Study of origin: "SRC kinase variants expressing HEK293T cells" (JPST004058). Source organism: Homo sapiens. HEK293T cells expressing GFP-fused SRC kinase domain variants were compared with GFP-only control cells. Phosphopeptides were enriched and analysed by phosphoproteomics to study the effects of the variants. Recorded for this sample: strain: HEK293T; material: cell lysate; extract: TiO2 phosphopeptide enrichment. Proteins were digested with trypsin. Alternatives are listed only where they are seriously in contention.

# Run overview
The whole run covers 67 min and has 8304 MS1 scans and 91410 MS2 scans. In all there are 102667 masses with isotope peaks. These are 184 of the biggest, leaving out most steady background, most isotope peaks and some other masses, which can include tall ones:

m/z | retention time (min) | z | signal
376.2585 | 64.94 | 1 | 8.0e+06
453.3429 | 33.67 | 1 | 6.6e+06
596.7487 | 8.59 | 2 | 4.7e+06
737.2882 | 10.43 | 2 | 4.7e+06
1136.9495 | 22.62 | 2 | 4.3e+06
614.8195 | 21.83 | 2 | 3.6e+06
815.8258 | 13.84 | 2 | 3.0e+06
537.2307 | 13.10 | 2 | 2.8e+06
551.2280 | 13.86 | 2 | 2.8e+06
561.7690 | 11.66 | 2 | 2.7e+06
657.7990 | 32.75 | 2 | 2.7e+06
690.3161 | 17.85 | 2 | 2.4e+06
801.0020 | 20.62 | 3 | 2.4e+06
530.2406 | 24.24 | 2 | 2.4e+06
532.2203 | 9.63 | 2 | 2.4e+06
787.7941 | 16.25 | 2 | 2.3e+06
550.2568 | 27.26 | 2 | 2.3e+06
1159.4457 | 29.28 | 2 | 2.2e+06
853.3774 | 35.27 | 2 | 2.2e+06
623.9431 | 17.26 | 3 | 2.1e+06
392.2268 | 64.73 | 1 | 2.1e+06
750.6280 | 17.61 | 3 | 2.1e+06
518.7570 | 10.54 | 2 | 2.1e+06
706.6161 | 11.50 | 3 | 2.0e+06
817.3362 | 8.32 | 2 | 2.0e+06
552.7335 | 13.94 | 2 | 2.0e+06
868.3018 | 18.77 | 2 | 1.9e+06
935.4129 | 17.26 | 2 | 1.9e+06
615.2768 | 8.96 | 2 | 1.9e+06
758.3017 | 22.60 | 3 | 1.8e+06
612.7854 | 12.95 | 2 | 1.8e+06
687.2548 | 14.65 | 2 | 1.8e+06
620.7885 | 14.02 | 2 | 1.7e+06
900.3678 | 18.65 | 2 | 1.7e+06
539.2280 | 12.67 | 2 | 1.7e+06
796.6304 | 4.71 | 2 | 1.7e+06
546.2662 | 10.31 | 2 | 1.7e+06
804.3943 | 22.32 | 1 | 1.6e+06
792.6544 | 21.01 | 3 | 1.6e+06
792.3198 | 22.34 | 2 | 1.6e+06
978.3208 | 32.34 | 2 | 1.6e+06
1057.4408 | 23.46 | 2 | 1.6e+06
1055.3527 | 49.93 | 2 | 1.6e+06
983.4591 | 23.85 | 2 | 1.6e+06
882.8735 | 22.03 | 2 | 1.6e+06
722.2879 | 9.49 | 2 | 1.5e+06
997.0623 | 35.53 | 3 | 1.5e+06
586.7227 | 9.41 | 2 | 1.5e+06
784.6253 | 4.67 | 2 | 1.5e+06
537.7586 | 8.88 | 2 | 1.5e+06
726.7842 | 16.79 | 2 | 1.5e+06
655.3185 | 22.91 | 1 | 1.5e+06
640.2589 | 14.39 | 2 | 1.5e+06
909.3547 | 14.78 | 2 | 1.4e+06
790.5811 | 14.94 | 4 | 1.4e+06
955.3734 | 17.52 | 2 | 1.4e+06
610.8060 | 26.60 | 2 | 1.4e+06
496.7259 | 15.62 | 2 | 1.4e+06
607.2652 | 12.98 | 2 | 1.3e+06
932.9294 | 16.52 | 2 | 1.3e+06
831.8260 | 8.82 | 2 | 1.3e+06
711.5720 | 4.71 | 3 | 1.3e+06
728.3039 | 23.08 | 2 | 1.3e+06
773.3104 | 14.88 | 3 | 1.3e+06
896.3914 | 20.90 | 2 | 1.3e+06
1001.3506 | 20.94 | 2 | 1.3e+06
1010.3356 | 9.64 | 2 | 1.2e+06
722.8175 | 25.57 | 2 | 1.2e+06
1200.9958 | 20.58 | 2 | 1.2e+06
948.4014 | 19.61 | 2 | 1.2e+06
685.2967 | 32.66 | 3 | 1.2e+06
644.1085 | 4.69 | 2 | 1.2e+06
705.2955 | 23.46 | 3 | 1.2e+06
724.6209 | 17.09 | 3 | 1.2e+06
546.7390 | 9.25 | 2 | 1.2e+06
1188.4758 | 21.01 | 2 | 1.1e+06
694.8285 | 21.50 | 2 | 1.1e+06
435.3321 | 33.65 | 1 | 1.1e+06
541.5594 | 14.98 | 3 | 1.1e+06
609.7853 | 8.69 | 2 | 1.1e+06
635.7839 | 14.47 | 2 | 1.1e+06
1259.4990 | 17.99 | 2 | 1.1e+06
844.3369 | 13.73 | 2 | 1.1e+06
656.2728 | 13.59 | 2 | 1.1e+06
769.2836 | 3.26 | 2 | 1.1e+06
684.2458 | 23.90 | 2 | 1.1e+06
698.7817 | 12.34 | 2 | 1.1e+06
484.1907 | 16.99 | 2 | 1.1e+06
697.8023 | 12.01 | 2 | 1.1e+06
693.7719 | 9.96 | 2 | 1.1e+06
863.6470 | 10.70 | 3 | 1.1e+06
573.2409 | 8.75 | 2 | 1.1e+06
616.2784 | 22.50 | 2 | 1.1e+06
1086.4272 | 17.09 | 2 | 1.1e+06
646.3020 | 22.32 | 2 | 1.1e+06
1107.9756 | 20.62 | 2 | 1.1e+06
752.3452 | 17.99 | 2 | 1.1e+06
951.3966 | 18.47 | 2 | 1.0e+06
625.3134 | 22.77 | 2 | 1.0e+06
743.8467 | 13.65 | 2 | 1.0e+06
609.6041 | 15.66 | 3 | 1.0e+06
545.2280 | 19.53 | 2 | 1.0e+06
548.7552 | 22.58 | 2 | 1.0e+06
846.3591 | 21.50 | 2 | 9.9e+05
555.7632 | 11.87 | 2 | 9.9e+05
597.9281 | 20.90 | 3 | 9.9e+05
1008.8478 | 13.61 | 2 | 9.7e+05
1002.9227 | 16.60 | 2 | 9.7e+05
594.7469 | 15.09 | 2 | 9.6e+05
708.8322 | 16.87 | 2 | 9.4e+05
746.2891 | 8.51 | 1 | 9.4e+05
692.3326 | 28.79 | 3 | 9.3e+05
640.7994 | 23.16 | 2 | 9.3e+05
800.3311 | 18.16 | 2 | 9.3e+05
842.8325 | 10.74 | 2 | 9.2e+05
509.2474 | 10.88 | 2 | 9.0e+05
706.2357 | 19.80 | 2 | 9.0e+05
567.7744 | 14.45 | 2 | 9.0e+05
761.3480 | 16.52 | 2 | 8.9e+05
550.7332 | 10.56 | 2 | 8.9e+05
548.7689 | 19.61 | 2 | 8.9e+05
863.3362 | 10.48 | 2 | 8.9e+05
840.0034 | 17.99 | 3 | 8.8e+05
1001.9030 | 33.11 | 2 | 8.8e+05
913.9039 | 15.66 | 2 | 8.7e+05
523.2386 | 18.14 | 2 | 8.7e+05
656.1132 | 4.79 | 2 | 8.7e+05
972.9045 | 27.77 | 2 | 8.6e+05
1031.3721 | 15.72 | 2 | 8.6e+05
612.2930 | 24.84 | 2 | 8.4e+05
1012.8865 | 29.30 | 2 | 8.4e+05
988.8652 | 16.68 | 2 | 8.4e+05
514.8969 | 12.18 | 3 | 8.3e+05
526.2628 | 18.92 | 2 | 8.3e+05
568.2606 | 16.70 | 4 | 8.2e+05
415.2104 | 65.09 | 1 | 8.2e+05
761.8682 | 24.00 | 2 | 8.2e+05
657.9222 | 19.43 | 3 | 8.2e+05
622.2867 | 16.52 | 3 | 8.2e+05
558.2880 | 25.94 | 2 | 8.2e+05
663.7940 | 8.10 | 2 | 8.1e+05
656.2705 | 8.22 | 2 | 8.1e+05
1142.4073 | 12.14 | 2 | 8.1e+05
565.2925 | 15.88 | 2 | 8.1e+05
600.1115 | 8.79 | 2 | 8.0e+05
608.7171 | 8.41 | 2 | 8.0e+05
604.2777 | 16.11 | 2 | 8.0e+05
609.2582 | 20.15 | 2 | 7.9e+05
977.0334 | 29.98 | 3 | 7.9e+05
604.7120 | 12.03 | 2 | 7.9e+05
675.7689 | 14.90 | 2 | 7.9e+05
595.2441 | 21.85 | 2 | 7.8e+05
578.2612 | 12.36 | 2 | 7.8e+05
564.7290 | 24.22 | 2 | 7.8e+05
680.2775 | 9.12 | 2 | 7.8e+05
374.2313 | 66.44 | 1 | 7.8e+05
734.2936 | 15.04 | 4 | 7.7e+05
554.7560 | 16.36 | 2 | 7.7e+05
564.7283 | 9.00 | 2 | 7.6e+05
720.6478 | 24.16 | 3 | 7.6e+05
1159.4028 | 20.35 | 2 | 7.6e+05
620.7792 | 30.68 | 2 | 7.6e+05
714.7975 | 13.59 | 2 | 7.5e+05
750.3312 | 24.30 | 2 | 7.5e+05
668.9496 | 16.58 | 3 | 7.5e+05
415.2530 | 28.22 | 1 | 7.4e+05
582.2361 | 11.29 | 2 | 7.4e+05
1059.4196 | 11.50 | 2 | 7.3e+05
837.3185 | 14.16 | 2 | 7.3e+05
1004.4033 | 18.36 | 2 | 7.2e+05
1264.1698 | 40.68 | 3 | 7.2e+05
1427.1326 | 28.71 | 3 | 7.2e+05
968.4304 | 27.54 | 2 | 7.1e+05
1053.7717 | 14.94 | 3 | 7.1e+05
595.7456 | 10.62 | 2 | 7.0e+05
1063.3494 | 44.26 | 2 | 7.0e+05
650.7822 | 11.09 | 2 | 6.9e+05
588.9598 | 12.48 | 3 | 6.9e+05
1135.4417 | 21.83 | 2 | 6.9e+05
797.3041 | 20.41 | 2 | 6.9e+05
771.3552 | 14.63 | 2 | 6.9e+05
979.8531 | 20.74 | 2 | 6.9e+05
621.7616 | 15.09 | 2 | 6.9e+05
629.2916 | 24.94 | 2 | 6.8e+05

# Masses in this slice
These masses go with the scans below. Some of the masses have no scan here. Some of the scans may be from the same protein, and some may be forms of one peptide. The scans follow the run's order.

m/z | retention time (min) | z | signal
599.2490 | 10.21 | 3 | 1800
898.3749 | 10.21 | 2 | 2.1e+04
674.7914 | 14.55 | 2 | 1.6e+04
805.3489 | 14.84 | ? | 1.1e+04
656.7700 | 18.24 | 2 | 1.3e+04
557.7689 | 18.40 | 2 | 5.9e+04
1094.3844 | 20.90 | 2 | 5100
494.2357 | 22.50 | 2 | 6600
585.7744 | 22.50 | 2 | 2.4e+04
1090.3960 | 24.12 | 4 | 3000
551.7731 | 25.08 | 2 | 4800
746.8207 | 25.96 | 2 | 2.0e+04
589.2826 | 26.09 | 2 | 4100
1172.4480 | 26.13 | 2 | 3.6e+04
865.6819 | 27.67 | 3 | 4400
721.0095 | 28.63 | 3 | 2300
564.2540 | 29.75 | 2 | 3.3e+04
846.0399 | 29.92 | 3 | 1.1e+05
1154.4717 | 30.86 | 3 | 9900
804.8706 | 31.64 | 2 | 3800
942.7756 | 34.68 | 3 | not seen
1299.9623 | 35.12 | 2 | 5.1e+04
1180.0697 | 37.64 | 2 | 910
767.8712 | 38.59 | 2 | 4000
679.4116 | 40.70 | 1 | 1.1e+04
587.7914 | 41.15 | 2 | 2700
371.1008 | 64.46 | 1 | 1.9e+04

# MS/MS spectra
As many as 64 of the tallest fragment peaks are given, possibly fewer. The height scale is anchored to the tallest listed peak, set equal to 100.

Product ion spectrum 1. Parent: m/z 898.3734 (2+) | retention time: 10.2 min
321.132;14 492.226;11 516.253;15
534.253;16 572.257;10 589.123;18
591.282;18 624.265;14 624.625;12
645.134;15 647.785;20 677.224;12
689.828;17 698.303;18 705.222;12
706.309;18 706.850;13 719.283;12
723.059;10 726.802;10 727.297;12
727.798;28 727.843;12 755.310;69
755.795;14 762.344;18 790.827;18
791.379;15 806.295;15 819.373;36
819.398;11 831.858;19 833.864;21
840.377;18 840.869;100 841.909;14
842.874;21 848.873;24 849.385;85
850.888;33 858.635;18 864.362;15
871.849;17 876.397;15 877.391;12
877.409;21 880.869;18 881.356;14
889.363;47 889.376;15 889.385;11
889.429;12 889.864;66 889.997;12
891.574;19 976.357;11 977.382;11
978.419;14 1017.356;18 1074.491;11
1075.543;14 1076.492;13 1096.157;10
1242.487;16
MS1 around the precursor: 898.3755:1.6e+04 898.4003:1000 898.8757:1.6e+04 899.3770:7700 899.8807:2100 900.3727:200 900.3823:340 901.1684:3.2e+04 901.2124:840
Peak annotations: y6 534.253, y7 591.282, y10 762.344, y11 819.373, y12 876.397, y14 1074.491, y17(2+) 726.802, y18(2+) 755.310, y19(2+) 790.827, b10 977.382, y6-H2O 516.253, y15-H3PO4(2+) 572.257, y18-H3PO4(2+) 706.309, b7-H3PO4 624.265, b7-NH3 705.222, b11-NH3 1017.356, parent-H3PO4(2+) 849.385, parent-H2O(2+) 889.363, parent-NH3(2+) 889.864, y17(2+) M+1 727.297
Rank 1: QSAGPNS[+79.9663]PTGGGGGGGSGGTR (prob. 99%)
Source protein: Zinc finger SWIM domain-containing protein 8 (ZSWIM8, A7E2V4)

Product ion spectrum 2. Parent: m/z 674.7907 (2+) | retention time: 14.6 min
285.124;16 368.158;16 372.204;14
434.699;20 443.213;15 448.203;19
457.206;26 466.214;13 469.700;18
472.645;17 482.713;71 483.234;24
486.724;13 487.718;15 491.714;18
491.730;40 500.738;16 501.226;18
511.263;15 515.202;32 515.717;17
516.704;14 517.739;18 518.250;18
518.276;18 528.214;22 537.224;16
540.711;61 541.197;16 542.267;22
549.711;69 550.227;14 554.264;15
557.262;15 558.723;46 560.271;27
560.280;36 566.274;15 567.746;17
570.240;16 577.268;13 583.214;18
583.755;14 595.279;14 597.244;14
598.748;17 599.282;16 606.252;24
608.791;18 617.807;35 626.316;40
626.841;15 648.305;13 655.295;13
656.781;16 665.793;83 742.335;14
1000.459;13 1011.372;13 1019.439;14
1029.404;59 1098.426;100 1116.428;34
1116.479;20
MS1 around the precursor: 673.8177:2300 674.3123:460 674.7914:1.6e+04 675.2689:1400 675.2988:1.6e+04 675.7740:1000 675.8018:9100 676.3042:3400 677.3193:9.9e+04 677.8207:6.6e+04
Peak annotations: b4 372.204, b6 560.280, b10 1029.404, b10(2+) 515.202, b11 1116.428, b11(2+) 558.723, y5-NH3 518.250, b6-H2O 542.267, b10-H2O 1011.372, b10-H3PO4(2+) 466.214, b11-H2O 1098.426, b11-H2O(2+) 549.711, b12-H3PO4(2+) 566.274, b12-H2O(2+) 606.252, parent-H2O(2+) 665.793
Rank 1: RGSATSSS[+79.9663]NTSLT (prob. 45%) / RGSATSS[+79.9663]SNTSLT (prob. 35%)
Source protein: Fibronectin type III and SPRY domain-containing protein 1 (FSD1, Q9BTV5)

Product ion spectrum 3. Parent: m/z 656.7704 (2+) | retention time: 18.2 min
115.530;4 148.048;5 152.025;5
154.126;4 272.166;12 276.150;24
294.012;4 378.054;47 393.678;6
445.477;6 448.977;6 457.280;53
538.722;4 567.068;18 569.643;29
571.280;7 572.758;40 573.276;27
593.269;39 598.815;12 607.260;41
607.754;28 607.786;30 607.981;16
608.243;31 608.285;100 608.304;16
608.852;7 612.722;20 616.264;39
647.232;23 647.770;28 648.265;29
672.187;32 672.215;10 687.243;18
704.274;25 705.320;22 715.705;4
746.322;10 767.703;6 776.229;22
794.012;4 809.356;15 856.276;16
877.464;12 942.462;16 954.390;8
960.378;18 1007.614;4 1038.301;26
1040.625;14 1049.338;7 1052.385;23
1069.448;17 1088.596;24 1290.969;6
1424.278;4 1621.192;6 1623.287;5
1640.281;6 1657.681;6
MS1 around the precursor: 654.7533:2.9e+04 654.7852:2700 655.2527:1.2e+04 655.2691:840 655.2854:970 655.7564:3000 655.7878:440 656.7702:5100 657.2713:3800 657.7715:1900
Peak annotations: y4 457.280, y10(2+) 573.276, b5 672.187, b7 856.276, b9 1052.385, parent-H3PO4(2+) 607.786, parent-H2O(2+) 647.770, parent-NH3(2+) 648.265
Rank 1: S[+79.9663]HSLS[+79.9663]PSPVNK (prob. 55%) / S[+79.9663]HS[+79.9663]LSPSPVNK (prob. 30%)
Source protein: Centrosomal protein of 95 kDa (CEP95, Q96GE4), if the peptide is right

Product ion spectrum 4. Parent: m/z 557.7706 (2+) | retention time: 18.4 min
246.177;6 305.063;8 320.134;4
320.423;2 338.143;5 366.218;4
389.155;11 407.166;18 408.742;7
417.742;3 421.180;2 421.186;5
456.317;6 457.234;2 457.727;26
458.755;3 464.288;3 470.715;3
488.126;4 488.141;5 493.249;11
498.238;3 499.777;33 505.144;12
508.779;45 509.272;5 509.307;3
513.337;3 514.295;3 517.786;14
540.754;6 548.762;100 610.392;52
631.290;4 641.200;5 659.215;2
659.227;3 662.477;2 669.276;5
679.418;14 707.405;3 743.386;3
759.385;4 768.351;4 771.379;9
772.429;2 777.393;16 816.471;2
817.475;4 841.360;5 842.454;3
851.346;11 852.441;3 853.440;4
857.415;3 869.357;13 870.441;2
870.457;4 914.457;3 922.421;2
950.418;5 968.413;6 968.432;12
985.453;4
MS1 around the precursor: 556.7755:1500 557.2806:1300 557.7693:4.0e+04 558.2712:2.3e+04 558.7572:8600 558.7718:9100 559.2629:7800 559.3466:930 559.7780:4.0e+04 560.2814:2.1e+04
Peak annotations: y2 246.177, y4 456.317, y5 513.337, y6 610.392, y7 777.393, y8 914.457, y8(2+) 457.727, y9(2+) 493.249, b3 338.143, b4 505.144, b6 659.215, b8 869.357, b9 968.432, y7-H3PO4 679.418, y7-H2O 759.385, y8-H3PO4 816.471, y8-H3PO4(2+) 408.742, b3-H2O 320.134, b4-H3PO4 407.166, b6-H2O 641.200, b8-H3PO4 771.379, b8-H2O 851.346, b9-H3PO4 870.441, b9-H2O 950.418, a8 841.360, parent-H3PO4(2+) 508.779, parent-H2O(2+) 548.762, int HS[+79.9663] 305.063, int PGPLV 464.288
Rank 1: EAHS[+79.9663]PGPLVK (prob. 99%)
Source protein: Homeobox protein MSX-2 (MSX2, P35548)

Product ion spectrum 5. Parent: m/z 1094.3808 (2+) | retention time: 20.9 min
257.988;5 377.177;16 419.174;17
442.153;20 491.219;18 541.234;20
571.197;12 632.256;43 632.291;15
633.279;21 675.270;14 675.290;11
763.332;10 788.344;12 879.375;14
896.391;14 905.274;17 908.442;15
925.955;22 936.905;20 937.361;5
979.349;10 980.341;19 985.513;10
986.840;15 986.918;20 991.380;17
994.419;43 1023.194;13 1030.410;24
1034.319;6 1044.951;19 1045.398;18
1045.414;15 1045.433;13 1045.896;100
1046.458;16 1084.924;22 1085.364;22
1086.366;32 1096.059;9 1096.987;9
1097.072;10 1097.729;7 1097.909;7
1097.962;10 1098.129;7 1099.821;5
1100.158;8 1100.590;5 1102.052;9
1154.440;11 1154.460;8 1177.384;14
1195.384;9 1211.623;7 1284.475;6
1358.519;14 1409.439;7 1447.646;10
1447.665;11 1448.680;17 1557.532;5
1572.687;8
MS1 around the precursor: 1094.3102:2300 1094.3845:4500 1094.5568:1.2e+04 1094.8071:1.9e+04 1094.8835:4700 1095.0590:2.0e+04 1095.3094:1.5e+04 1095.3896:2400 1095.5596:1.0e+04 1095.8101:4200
Peak annotations: y3 377.177, y4 491.219, y7 905.274, y8 1034.319, y11 1409.439, y16(2+) 986.840, b6 632.256, b9 994.419, b10 1154.440, parent-H3PO4(2+) 1045.398, parent-H2O(2+) 1085.364
Rank 1: SQSDVDFQSC[+57.0215]ESC[+57.0215]S[+79.9663]NSDR (prob. 55%) / SQSDVDFQSC[+57.0215]ES[+79.9663]C[+57.0215]SNSDR (prob. 30%)
Source protein: Ubiquitin carboxyl-terminal hydrolase 33 (USP33, Q8TEY7)

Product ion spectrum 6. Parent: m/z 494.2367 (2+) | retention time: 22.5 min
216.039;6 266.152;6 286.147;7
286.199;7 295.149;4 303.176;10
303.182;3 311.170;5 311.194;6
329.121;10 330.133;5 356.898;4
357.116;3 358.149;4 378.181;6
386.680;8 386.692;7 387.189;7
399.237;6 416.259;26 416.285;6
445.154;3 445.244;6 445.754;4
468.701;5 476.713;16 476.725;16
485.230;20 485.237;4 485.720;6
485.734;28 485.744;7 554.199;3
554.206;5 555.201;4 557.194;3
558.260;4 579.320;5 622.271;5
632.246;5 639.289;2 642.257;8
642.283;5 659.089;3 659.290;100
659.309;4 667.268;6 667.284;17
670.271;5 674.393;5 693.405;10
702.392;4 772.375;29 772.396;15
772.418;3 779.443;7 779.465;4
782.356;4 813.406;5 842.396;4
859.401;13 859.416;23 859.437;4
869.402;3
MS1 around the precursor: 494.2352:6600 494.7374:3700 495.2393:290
Peak annotations: y2 303.176, y3 416.259, y4 659.290, y5 772.375, y5(2+) 386.692, y6 859.401, y2-NH3 286.147, y3-NH3 399.237, y4-NH3 642.257, y5-NH3(2+) 378.181, b3-H2O 311.170, b4-H2O 554.199, b5-H2O 667.284, parent-H3PO4(2+) 445.244, parent-H2O(2+) 485.230, parent-NH3(2+) 485.720, imm(Y(ph)) 216.039
Rank 1: QSIY[+79.9663]IQR (prob. 99%)
Source protein: Zinc finger protein 814 (ZNF814, B7Z6K7) (or a close relative)

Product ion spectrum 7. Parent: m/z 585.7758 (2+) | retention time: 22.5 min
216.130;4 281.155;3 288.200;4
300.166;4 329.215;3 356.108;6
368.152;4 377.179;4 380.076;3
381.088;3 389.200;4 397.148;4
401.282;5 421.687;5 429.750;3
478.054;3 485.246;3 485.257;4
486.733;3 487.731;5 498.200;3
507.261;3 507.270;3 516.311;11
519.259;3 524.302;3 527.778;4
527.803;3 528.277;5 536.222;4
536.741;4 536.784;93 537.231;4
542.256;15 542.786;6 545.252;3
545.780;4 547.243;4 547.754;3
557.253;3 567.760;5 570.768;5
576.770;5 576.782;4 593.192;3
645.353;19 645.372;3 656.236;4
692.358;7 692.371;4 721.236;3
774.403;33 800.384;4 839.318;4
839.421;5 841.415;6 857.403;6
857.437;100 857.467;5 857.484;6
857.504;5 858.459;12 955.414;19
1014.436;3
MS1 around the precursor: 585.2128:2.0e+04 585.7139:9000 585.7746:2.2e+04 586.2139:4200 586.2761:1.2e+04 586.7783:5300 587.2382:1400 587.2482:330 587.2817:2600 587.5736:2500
Peak annotations: y2 288.200, y3 401.282, y4 516.311, y5 645.353, y6 774.403, y7 955.414, y8(2+) 542.256, b2 216.130, b3 397.148, y7-H3PO4 857.437, b5-H3PO4 557.253, parent-H3PO4(2+) 536.784, parent-H2O(2+) 576.770
Rank 1: SKT[+79.9663]EEDILR (prob. 99%)
Source protein: AP-1 complex-associated regulatory protein (AP1AR, Q63HQ0)

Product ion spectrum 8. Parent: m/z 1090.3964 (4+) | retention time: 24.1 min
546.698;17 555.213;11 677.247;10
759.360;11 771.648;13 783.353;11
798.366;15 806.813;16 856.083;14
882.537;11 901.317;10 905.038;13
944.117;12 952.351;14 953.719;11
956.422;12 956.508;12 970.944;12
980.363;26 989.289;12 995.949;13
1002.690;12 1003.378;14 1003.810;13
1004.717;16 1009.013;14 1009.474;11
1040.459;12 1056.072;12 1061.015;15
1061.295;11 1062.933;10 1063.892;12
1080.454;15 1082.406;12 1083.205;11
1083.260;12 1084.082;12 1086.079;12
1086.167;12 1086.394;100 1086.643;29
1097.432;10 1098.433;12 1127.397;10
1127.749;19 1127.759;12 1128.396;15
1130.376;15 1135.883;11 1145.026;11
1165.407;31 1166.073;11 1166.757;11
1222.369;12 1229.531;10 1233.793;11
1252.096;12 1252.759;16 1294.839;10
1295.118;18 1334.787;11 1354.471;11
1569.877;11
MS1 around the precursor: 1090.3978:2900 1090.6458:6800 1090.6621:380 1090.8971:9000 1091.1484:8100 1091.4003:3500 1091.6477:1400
Peak annotations: y8 980.363, y9(2+) 555.213, y11(2+) 677.247, b26(3+) 1002.690, b30(3+) 1165.407, y9-NH3(2+) 546.698
Rank 1: KDDSQS[+79.9663]LADDSGKEEEDAEC[+57.0215]IDDDEEDEEDEEEDSEK (prob. 20%) / KDDS[+79.9663]QSLADDSGKEEEDAEC[+57.0215]IDDDEEDEEDEEEDSEK (prob. 20%) / KDDSQSLADDS[+79.9663]GKEEEDAEC[+57.0215]IDDDEEDEEDEEEDSEK (prob. 15%)
Source protein: AT-rich interactive domain-containing protein 1B (ARID1B, Q8NFD5), if the peptide is right

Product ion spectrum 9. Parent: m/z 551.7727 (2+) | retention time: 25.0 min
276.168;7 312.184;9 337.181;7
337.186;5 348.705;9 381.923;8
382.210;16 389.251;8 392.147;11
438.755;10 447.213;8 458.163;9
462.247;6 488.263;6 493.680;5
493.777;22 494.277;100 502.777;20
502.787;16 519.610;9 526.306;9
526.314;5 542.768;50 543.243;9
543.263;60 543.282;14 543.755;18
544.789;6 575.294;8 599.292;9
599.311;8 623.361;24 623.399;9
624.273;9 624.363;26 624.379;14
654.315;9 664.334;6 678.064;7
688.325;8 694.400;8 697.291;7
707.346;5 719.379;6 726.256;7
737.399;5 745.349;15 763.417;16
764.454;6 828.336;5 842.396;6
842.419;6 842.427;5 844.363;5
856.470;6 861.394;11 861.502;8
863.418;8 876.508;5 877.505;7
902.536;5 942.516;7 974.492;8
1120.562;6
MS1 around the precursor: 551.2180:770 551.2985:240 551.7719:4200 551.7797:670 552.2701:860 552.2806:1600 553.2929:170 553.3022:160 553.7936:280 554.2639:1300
Peak annotations: y2 276.168, y3 389.251, y4 526.306, y5 623.361, y5(2+) 312.184, y6 694.400, y7 861.394, y8 974.492, y7-H3PO4 763.417, y7-NH3 844.363, y8-H3PO4 876.508, y8-H3PO4(2+) 438.755, b4-H3PO4 382.210, parent-H3PO4(2+) 502.787, parent-H2O(2+) 542.768, parent-NH3(2+) 543.263
Rank 1: QLS[+79.9663]APHITR (prob. 99%)
Source protein: Protein FAM83G (FAM83G, A6ND36)

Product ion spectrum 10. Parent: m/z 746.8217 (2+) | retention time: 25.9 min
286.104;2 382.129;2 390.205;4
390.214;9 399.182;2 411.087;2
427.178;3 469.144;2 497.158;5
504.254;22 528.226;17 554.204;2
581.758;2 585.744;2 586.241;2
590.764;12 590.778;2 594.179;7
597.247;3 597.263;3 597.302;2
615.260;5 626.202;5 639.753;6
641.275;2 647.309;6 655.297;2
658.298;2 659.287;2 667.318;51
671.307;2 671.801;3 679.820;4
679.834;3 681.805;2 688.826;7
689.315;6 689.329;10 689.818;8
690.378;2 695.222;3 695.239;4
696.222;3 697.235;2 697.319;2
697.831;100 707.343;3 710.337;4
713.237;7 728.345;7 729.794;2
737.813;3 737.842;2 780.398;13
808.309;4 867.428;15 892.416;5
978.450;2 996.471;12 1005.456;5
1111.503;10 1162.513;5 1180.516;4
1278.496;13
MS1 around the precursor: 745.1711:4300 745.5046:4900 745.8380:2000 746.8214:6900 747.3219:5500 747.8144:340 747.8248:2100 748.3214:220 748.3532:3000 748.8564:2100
Peak annotations: y3 390.214, y4 504.254, y5 667.318, y6 780.398, y7 867.428, y8 996.471, y9 1111.503, y10 1278.496, y10(2+) 639.753, b4 497.158, b5 626.202, b6 713.237, y8-H2O 978.450, y10-H3PO4 1180.516, y10-H3PO4(2+) 590.764, y11-H3PO4(2+) 647.309, b4-H3PO4 399.182, b5-H3PO4 528.226, b6-H3PO4 615.260, b6-H2O 695.222, b7-H3PO4 728.345, b7-H2O 808.309, b9-H3PO4 1005.456, parent-H3PO4(2+) 697.831, parent-H2O(2+) 737.813
Rank 1: TLS[+79.9663]DESIYNSQR (prob. 99%)
Source protein: Signal-induced proliferation-associated 1-like protein 1 (SIPA1L1, O43166)

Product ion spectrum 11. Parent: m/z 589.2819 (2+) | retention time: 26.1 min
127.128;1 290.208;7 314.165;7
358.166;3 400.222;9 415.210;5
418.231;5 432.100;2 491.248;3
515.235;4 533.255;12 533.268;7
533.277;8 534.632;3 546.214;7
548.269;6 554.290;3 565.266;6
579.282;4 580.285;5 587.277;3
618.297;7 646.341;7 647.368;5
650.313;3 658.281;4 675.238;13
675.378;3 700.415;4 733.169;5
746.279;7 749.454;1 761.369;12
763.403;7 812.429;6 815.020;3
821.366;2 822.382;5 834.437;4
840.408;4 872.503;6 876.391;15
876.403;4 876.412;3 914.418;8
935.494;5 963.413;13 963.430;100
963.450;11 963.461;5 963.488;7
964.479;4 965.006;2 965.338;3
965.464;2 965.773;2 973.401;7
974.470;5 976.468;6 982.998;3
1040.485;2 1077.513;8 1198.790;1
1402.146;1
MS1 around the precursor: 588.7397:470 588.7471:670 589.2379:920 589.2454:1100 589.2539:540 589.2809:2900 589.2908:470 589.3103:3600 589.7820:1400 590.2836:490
Peak annotations: y4 418.231, y5 533.255, y6 646.341, y7 761.369, y8 876.391, y9 963.430, y4-H2O 400.222, parent-H2O(2+) 580.285
Rank 1: TLSDDLDEAAK (prob. 99%)
Source protein: RNA cytidine acetyltransferase (NAT10, Q9H0A0)

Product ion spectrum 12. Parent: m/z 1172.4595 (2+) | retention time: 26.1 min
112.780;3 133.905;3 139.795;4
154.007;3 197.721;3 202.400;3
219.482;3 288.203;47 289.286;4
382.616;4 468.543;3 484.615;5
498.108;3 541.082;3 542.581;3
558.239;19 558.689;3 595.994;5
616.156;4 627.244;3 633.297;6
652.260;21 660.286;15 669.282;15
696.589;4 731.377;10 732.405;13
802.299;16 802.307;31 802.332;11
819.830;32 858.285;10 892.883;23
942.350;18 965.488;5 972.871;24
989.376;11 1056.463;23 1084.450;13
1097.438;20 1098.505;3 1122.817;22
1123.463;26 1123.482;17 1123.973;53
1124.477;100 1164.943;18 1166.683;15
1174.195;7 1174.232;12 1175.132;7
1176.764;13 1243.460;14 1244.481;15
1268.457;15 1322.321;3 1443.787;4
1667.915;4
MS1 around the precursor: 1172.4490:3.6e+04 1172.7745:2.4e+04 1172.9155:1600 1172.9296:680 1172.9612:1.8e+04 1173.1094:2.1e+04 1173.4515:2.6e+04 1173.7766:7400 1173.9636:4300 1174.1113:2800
Peak annotations: y2 288.203, y6 731.377, y10 1243.460, b5 558.239, b7 802.307, b11 1268.457, parent-H3PO4(2+) 1123.463, parent-H3PO4(2+) M+1 1123.973, parent-H3PO4(2+) M+2 1124.477
Rank 1: EEGELEDGEIS[+79.9663]DDDNNSQIR (prob. 85%)
Source protein: Zinc finger C3H1 domain-containing protein (ZFC3H1, O60293)

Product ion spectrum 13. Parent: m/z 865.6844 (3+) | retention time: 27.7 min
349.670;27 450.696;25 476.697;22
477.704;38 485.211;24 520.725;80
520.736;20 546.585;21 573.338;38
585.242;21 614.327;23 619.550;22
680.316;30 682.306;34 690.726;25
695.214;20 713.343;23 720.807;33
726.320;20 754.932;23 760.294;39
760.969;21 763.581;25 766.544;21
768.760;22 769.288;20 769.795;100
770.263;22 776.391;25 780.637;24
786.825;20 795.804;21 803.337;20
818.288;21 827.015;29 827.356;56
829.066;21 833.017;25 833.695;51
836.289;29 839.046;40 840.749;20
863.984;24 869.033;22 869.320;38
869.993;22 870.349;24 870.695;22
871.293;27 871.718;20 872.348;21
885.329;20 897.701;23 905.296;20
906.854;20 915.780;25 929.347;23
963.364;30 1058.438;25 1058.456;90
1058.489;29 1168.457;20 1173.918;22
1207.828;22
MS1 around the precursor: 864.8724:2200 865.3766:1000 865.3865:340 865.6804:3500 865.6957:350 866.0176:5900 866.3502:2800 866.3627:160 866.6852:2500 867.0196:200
Peak annotations: y5 573.338, y7 827.356, y13(2+) 769.288, b6 585.242, b7(2+) 349.670, b9(2+) 450.696, b11 1058.456, y13-H2O(2+) 760.294, y14-H2O(2+) 795.804, b7-H2O 680.316, b10-H2O(2+) 485.211, b11-H2O(2+) 520.725, parent-H3PO4(3+) 833.017
Rank 1: HTGMASIDSSAPETTS[+79.9663]DSS[+79.9663]PTLSR (prob. 25%) / HTGMASIDSSAPETT[+79.9663]SDSS[+79.9663]PTLSR (prob. 20%) / HTGMASIDSSAPET[+79.9663]TSDSS[+79.9663]PTLSR (prob. 15%) / HTGMASIDSSAPETTS[+79.9663]DS[+79.9663]SPTLSR (prob. 5%)
Source protein: Zinc finger SWIM domain-containing protein 8 (ZSWIM8, A7E2V4), if the peptide is right

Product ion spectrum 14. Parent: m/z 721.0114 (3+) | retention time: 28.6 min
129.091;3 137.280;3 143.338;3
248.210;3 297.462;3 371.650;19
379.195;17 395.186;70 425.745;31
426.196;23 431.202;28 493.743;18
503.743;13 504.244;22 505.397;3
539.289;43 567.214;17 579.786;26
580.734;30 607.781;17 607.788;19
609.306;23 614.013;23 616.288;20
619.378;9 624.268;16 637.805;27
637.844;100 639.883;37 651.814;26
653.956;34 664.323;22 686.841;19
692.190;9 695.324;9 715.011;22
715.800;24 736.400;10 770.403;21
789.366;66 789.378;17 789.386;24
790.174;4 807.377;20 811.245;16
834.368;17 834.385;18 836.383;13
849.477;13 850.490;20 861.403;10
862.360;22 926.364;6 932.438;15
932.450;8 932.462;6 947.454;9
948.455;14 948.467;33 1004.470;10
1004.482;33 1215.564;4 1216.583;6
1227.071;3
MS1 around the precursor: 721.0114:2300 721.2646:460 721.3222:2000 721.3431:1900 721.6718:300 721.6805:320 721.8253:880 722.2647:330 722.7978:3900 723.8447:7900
Peak annotations: y9 789.378, y9(2+) 395.186, y14(2+) 607.788, y15(2+) 664.323, b5 567.214, b8 834.368, b9 947.454, b10 1004.482, b14(2+) 686.841, b17(2+) 807.377, y18-NH3(2+) 789.386, y21-H3PO4(2+) 932.462, b8-H3PO4 736.400, b9-H3PO4 849.477, b10-H2O(2+) 493.743, b14-H3PO4(2+) 637.844, parent-H2O(3+) 715.011
Rank 1: KAS[+79.9663]AEGPLLGPEAAPSGEGAGSK (prob. 90%)
Source protein: Protein cholesin (CHLSN, Q9BRJ6)

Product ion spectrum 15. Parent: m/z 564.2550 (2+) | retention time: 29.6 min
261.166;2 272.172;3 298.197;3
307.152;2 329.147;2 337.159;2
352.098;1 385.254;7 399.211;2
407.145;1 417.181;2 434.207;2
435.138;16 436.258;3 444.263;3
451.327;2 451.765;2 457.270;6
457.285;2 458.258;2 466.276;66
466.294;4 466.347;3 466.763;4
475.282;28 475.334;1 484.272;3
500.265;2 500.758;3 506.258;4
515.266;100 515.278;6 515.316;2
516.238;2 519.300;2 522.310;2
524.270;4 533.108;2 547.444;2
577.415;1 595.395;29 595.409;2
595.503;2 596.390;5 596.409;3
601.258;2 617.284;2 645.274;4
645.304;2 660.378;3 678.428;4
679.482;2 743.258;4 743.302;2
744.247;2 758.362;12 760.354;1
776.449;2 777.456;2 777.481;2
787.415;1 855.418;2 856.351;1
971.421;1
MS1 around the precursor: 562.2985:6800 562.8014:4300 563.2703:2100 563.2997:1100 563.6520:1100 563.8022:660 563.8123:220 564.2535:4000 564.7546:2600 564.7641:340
Peak annotations: y2 272.172, y3 385.254, y4 522.310, b5 743.258, b6 856.351, b5-H3PO4 645.274, b6-H3PO4 758.362, b7-H3PO4 855.418, parent-H3PO4(2+) 515.266
Rank 1: YFS[+79.9663]QHLPR (prob. 85%)
Source protein: F-box/LRR-repeat protein 16 (FBXL16, Q8N461)

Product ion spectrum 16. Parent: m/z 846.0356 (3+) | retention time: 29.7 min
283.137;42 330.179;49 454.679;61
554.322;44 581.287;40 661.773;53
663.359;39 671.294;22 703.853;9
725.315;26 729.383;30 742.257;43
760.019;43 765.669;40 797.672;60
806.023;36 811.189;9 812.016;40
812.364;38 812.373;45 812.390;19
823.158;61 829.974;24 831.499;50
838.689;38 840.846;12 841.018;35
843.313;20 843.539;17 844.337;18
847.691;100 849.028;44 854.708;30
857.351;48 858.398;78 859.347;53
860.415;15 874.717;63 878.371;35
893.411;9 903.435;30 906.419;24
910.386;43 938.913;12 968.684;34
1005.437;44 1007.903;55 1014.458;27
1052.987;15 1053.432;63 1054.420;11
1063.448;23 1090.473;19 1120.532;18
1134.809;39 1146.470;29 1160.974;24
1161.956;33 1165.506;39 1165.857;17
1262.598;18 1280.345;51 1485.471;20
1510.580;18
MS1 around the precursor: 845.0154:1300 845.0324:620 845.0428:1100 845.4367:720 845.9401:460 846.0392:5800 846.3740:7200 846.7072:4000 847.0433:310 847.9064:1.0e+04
Peak annotations: no assignments
Rank 1: unassigned

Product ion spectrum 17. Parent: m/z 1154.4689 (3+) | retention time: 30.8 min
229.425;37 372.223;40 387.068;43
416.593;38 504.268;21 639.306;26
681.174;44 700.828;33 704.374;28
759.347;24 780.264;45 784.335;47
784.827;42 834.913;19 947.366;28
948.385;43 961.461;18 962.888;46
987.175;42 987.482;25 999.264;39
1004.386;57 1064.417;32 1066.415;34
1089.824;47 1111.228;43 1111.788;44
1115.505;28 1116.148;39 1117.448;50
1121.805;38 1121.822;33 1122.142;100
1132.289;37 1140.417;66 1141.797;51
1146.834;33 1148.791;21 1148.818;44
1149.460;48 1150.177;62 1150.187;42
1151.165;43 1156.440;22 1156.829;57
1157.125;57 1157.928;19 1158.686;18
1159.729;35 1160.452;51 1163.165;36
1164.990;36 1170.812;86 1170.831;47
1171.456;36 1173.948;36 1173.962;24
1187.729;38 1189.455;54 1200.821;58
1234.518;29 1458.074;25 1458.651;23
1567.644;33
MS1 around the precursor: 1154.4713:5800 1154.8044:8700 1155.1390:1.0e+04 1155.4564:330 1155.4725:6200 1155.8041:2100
Peak annotations: y4 504.268, y6 704.374, y13(2+) 700.828, y14 1567.644, y14(2+) 784.335, y21(2+) 1173.948, y26(2+) 1458.074, b6 759.347, b9 1115.505, b21-H3PO4(2+) 1164.990, parent-H3PO4(3+) 1121.805, parent-NH3(3+) 1148.791, parent-H3PO4(3+) M+1 1122.142
Rank 1: FRENPDQVEPEDGS[+79.9663]DVS[+79.9663]PGPNSEDSIEEVK (prob. 70%) / FRENPDQVEPEDGSDVS[+79.9663]PGPNS[+79.9663]EDSIEEVK (prob. 10%) / FRENPDQVEPEDGS[+79.9663]DVSPGPNS[+79.9663]EDSIEEVK (prob. 5%)
Source protein: Isoform 3 of Ligand-dependent corepressor (LCOR, Q96JN0-3)

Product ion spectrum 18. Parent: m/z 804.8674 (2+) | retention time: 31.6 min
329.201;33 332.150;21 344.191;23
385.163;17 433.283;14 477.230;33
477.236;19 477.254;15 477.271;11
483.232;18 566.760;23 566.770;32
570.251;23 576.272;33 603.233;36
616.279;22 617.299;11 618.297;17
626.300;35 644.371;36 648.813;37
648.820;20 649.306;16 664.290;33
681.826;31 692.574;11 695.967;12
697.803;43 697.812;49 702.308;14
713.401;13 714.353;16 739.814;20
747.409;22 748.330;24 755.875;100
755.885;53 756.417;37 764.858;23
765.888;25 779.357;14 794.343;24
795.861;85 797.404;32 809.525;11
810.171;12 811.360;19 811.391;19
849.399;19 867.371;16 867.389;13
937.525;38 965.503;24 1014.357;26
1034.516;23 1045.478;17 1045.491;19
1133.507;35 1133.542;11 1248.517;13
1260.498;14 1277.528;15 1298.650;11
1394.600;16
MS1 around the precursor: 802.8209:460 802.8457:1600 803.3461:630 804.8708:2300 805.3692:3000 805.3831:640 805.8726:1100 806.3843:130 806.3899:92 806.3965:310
Peak annotations: y4 433.283, y6 644.371, y7 811.360, y9 1045.478, y10(2+) 566.760, y12 1394.600, y12(2+) 697.803, y13(2+) 748.330, b4 477.236, b11 1277.528, y7-H3PO4 713.401, y7-NH3 794.343, y10-H3PO4 1034.516, y12-H3PO4(2+) 648.813, y13-NH3(2+) 739.814, b3-H2O 344.191, b8-H3PO4 867.389, b11-NH3 1260.498, parent-H3PO4(2+) 755.885, parent-H2O(2+) 795.861
Rank 1: LTFDSSFS[+79.9663]PNTGKK (prob. 95%)
Source protein: Non-selective voltage-gated ion channel VDAC1 (VDAC1, P21796)

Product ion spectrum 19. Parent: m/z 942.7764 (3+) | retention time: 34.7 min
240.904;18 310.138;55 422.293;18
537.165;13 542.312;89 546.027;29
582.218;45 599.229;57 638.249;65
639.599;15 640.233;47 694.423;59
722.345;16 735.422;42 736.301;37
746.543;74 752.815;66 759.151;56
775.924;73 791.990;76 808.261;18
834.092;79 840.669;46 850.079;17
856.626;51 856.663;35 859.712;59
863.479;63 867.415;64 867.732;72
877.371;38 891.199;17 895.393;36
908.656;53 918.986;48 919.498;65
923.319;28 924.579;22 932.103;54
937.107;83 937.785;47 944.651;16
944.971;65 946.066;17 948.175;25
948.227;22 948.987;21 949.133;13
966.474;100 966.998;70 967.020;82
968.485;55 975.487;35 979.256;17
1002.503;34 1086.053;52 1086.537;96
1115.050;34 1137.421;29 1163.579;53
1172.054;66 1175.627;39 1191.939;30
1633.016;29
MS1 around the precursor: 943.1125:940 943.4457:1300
Peak annotations: y6 722.345, y8 975.487, y10 1175.627, y18(2+) 966.474, y21(2+) 1086.053, y23(2+) 1172.054, y25(3+) 867.415, b5 599.229, b9 895.393, y15-H3PO4(2+) 775.924, b6-H2O 638.249, b9-H2O 877.371, parent-NH3(3+) 937.107
Rank 1: EPEQDGPAAPADGSTVESLPRPLS[+79.9663]PTK (prob. 80%) / EPEQDGPAAPADGSTVESLPRPLSPT[+79.9663]K (prob. 10%)
Source protein: Apoptosis-stimulating of p53 protein 1 (PPP1R13B, Q96KQ4)

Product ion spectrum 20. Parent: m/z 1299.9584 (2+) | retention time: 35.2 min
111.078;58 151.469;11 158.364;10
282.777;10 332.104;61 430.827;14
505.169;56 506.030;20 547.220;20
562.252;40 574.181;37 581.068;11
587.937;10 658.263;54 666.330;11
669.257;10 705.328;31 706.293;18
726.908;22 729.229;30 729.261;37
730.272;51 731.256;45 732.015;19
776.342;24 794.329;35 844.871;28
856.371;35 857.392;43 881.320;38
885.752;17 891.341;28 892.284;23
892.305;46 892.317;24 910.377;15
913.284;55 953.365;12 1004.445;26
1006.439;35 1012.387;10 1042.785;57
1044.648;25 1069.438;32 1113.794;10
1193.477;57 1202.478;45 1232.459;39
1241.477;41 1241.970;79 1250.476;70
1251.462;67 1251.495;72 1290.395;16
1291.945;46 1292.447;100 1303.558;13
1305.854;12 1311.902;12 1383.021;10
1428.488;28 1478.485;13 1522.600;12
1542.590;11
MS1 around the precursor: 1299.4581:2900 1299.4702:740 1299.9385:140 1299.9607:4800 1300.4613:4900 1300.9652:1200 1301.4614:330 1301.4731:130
Peak annotations: y4 562.252, y6 892.305, y10 1428.488, b4 505.169, y6-H3PO4 794.329, b5-H2O 574.181, parent-H3PO4(2+) 1250.476
Rank 1: EMDESLANLS[+79.9663]EDEYYS[+79.9663]EEER isolated at M+1 (prob. 30%) / EMDES[+79.9663]LANLSEDEYYS[+79.9663]EEER isolated at M+1 (prob. 10%)
Source protein: Lysine-specific histone demethylase 1A (KDM1A, O60341), if the peptide is right

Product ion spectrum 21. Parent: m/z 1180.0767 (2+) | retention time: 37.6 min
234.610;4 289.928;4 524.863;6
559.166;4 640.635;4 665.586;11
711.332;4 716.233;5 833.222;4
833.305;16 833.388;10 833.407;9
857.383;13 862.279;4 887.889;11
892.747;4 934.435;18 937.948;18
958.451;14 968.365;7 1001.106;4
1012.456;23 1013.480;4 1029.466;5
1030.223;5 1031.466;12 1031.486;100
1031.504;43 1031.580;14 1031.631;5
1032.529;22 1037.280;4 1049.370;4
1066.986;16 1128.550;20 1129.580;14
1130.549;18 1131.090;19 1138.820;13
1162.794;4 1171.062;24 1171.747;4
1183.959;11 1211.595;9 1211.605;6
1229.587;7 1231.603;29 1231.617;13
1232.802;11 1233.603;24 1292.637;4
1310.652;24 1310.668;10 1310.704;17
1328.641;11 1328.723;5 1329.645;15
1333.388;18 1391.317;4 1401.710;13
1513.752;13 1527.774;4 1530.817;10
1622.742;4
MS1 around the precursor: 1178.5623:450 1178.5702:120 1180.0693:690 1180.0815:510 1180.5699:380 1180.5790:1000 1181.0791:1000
Peak annotations: y7 833.388, y8 934.435, y9 1031.486, y10 1130.549, y11 1231.603, y13 1401.710, y17(2+) 937.948, y19(2+) 1066.986, b9 1029.466, b10 1128.550, b11 1229.587, b12 1328.641, y9-H2O 1013.480, b9-NH3 1012.456, b12-H2O 1310.652, parent-H3PO4(2+) 1131.090, parent-H2O(2+) 1171.062, b12 M+1 1329.645
Rank 1: LLEENETEAVTVPTPSPT[+79.9663]PVR (prob. 45%) / LLEENETEAVTVPTPS[+79.9663]PTPVR (prob. 40%)
Source protein: BAR/IMD domain-containing adapter protein 2-like 1 (BAIAP2L1, Q9UHR4)

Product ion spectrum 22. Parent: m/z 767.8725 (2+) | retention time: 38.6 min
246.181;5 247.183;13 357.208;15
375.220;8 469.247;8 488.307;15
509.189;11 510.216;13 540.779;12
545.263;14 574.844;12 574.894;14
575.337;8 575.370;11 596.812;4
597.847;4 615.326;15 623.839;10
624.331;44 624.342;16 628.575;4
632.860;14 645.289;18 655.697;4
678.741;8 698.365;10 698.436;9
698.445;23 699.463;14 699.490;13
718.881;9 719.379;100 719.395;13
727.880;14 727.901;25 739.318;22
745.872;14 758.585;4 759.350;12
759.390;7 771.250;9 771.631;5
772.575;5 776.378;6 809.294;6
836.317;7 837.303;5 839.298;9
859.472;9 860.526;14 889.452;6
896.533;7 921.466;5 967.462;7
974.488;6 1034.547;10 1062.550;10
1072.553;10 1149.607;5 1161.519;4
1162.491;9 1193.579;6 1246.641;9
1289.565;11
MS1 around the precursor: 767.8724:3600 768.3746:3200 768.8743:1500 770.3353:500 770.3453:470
Peak annotations: y2 246.181, y3 375.220, y4 488.307, y6 698.445, y9 1149.607, y10 1246.641, y10(2+) 623.839, b6 837.303, b10 1289.565, b10(2+) 645.289, y3-H2O 357.208, y10-H3PO4(2+) 574.844, y10-NH3(2+) 615.326, b6-H3PO4 739.318, b9-H3PO4 1062.550, parent-H3PO4(2+) 718.881, parent-NH3(2+) 759.350
Rank 1: [+42.0106]-MDPQRS[+79.9663]PLLEVK (prob. 99%)
Source protein: Kinesin-like protein KIFC1 (KIFC1, Q9BW19)

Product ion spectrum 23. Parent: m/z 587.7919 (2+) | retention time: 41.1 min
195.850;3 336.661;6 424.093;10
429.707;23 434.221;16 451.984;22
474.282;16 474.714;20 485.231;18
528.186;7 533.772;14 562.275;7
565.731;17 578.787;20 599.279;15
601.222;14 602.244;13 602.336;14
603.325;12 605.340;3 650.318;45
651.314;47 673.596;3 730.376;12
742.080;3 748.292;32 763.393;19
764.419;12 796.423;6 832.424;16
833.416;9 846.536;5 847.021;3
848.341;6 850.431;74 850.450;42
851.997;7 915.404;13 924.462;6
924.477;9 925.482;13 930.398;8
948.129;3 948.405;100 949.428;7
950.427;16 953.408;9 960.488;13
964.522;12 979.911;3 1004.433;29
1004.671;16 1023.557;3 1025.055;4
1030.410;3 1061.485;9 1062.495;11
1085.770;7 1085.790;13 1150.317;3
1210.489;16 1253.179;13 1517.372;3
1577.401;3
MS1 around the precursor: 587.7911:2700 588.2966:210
Peak annotations: y4 434.221, y5 601.222, y6 748.292, y8 948.405, y8(2+) 474.714, y9 1061.485, y6-H3PO4 650.318, y7-H3PO4 763.393, y8-H3PO4 850.431, y8-H2O 930.398, parent-H2O(2+) 578.787, y9 M+1 1062.495
Rank 1: IISIFS[+79.9663]GTEK (prob. 98%)
Source protein: Serine/threonine-protein kinase PAK 2 (PAK2, Q13177)

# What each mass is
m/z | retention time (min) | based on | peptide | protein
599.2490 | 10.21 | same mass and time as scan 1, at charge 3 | QSAGPNS[+79.9663]PTGGGGGGGSGGTR | ZSWIM8
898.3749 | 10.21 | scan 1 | QSAGPNS[+79.9663]PTGGGGGGGSGGTR | ZSWIM8
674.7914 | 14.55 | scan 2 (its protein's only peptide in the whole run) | RGSATSSS[+79.9663]NTSLT (site uncertain) | FSD1 (rests on one peptide)
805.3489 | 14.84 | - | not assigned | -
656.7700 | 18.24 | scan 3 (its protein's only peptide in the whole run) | S[+79.9663]HSLS[+79.9663]PSPVNK (uncertain) | CEP95, if the peptide is right (rests on one peptide)
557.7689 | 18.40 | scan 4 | EAHS[+79.9663]PGPLVK | MSX2
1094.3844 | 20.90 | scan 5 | SQSDVDFQSC[+57.0215]ESC[+57.0215]S[+79.9663]NSDR (site uncertain) | USP33
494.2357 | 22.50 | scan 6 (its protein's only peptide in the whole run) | QSIY[+79.9663]IQR | ZNF814 (or a close relative) (rests on one peptide)
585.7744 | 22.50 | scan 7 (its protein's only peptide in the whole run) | SKT[+79.9663]EEDILR | AP1AR (rests on one peptide)
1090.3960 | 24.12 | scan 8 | KDDSQS[+79.9663]LADDSGKEEEDAEC[+57.0215]IDDDEEDEEDEEEDSEK (only a guess) | ARID1B, if the peptide is right
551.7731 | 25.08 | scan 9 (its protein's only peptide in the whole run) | QLS[+79.9663]APHITR | FAM83G (rests on one peptide)
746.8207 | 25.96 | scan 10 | TLS[+79.9663]DESIYNSQR | SIPA1L1
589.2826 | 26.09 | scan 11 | TLSDDLDEAAK | NAT10
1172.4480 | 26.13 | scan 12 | EEGELEDGEIS[+79.9663]DDDNNSQIR | ZFC3H1
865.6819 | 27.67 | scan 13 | HTGMASIDSSAPETTS[+79.9663]DSS[+79.9663]PTLSR (only a guess) | ZSWIM8, if the peptide is right
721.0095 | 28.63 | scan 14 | KAS[+79.9663]AEGPLLGPEAAPSGEGAGSK | CHLSN
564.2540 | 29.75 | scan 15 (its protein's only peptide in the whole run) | YFS[+79.9663]QHLPR | FBXL16 (rests on one peptide)
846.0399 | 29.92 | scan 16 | not assigned | -
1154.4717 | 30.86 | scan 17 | FRENPDQVEPEDGS[+79.9663]DVS[+79.9663]PGPNSEDSIEEVK (site uncertain) | LCOR
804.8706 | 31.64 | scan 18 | LTFDSSFS[+79.9663]PNTGKK | VDAC1
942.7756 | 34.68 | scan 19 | EPEQDGPAAPADGSTVESLPRPLS[+79.9663]PTK (site uncertain) | PPP1R13B
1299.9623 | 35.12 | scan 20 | EMDESLANLS[+79.9663]EDEYYS[+79.9663]EEER isolated at M+1 (only a guess) | KDM1A, if the peptide is right
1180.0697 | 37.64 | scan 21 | LLEENETEAVTVPTPSPT[+79.9663]PVR (site uncertain) | BAIAP2L1
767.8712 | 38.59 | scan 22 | [+42.0106]-MDPQRS[+79.9663]PLLEVK | KIFC1
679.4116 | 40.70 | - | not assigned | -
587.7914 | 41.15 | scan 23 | IISIFS[+79.9663]GTEK | PAK2
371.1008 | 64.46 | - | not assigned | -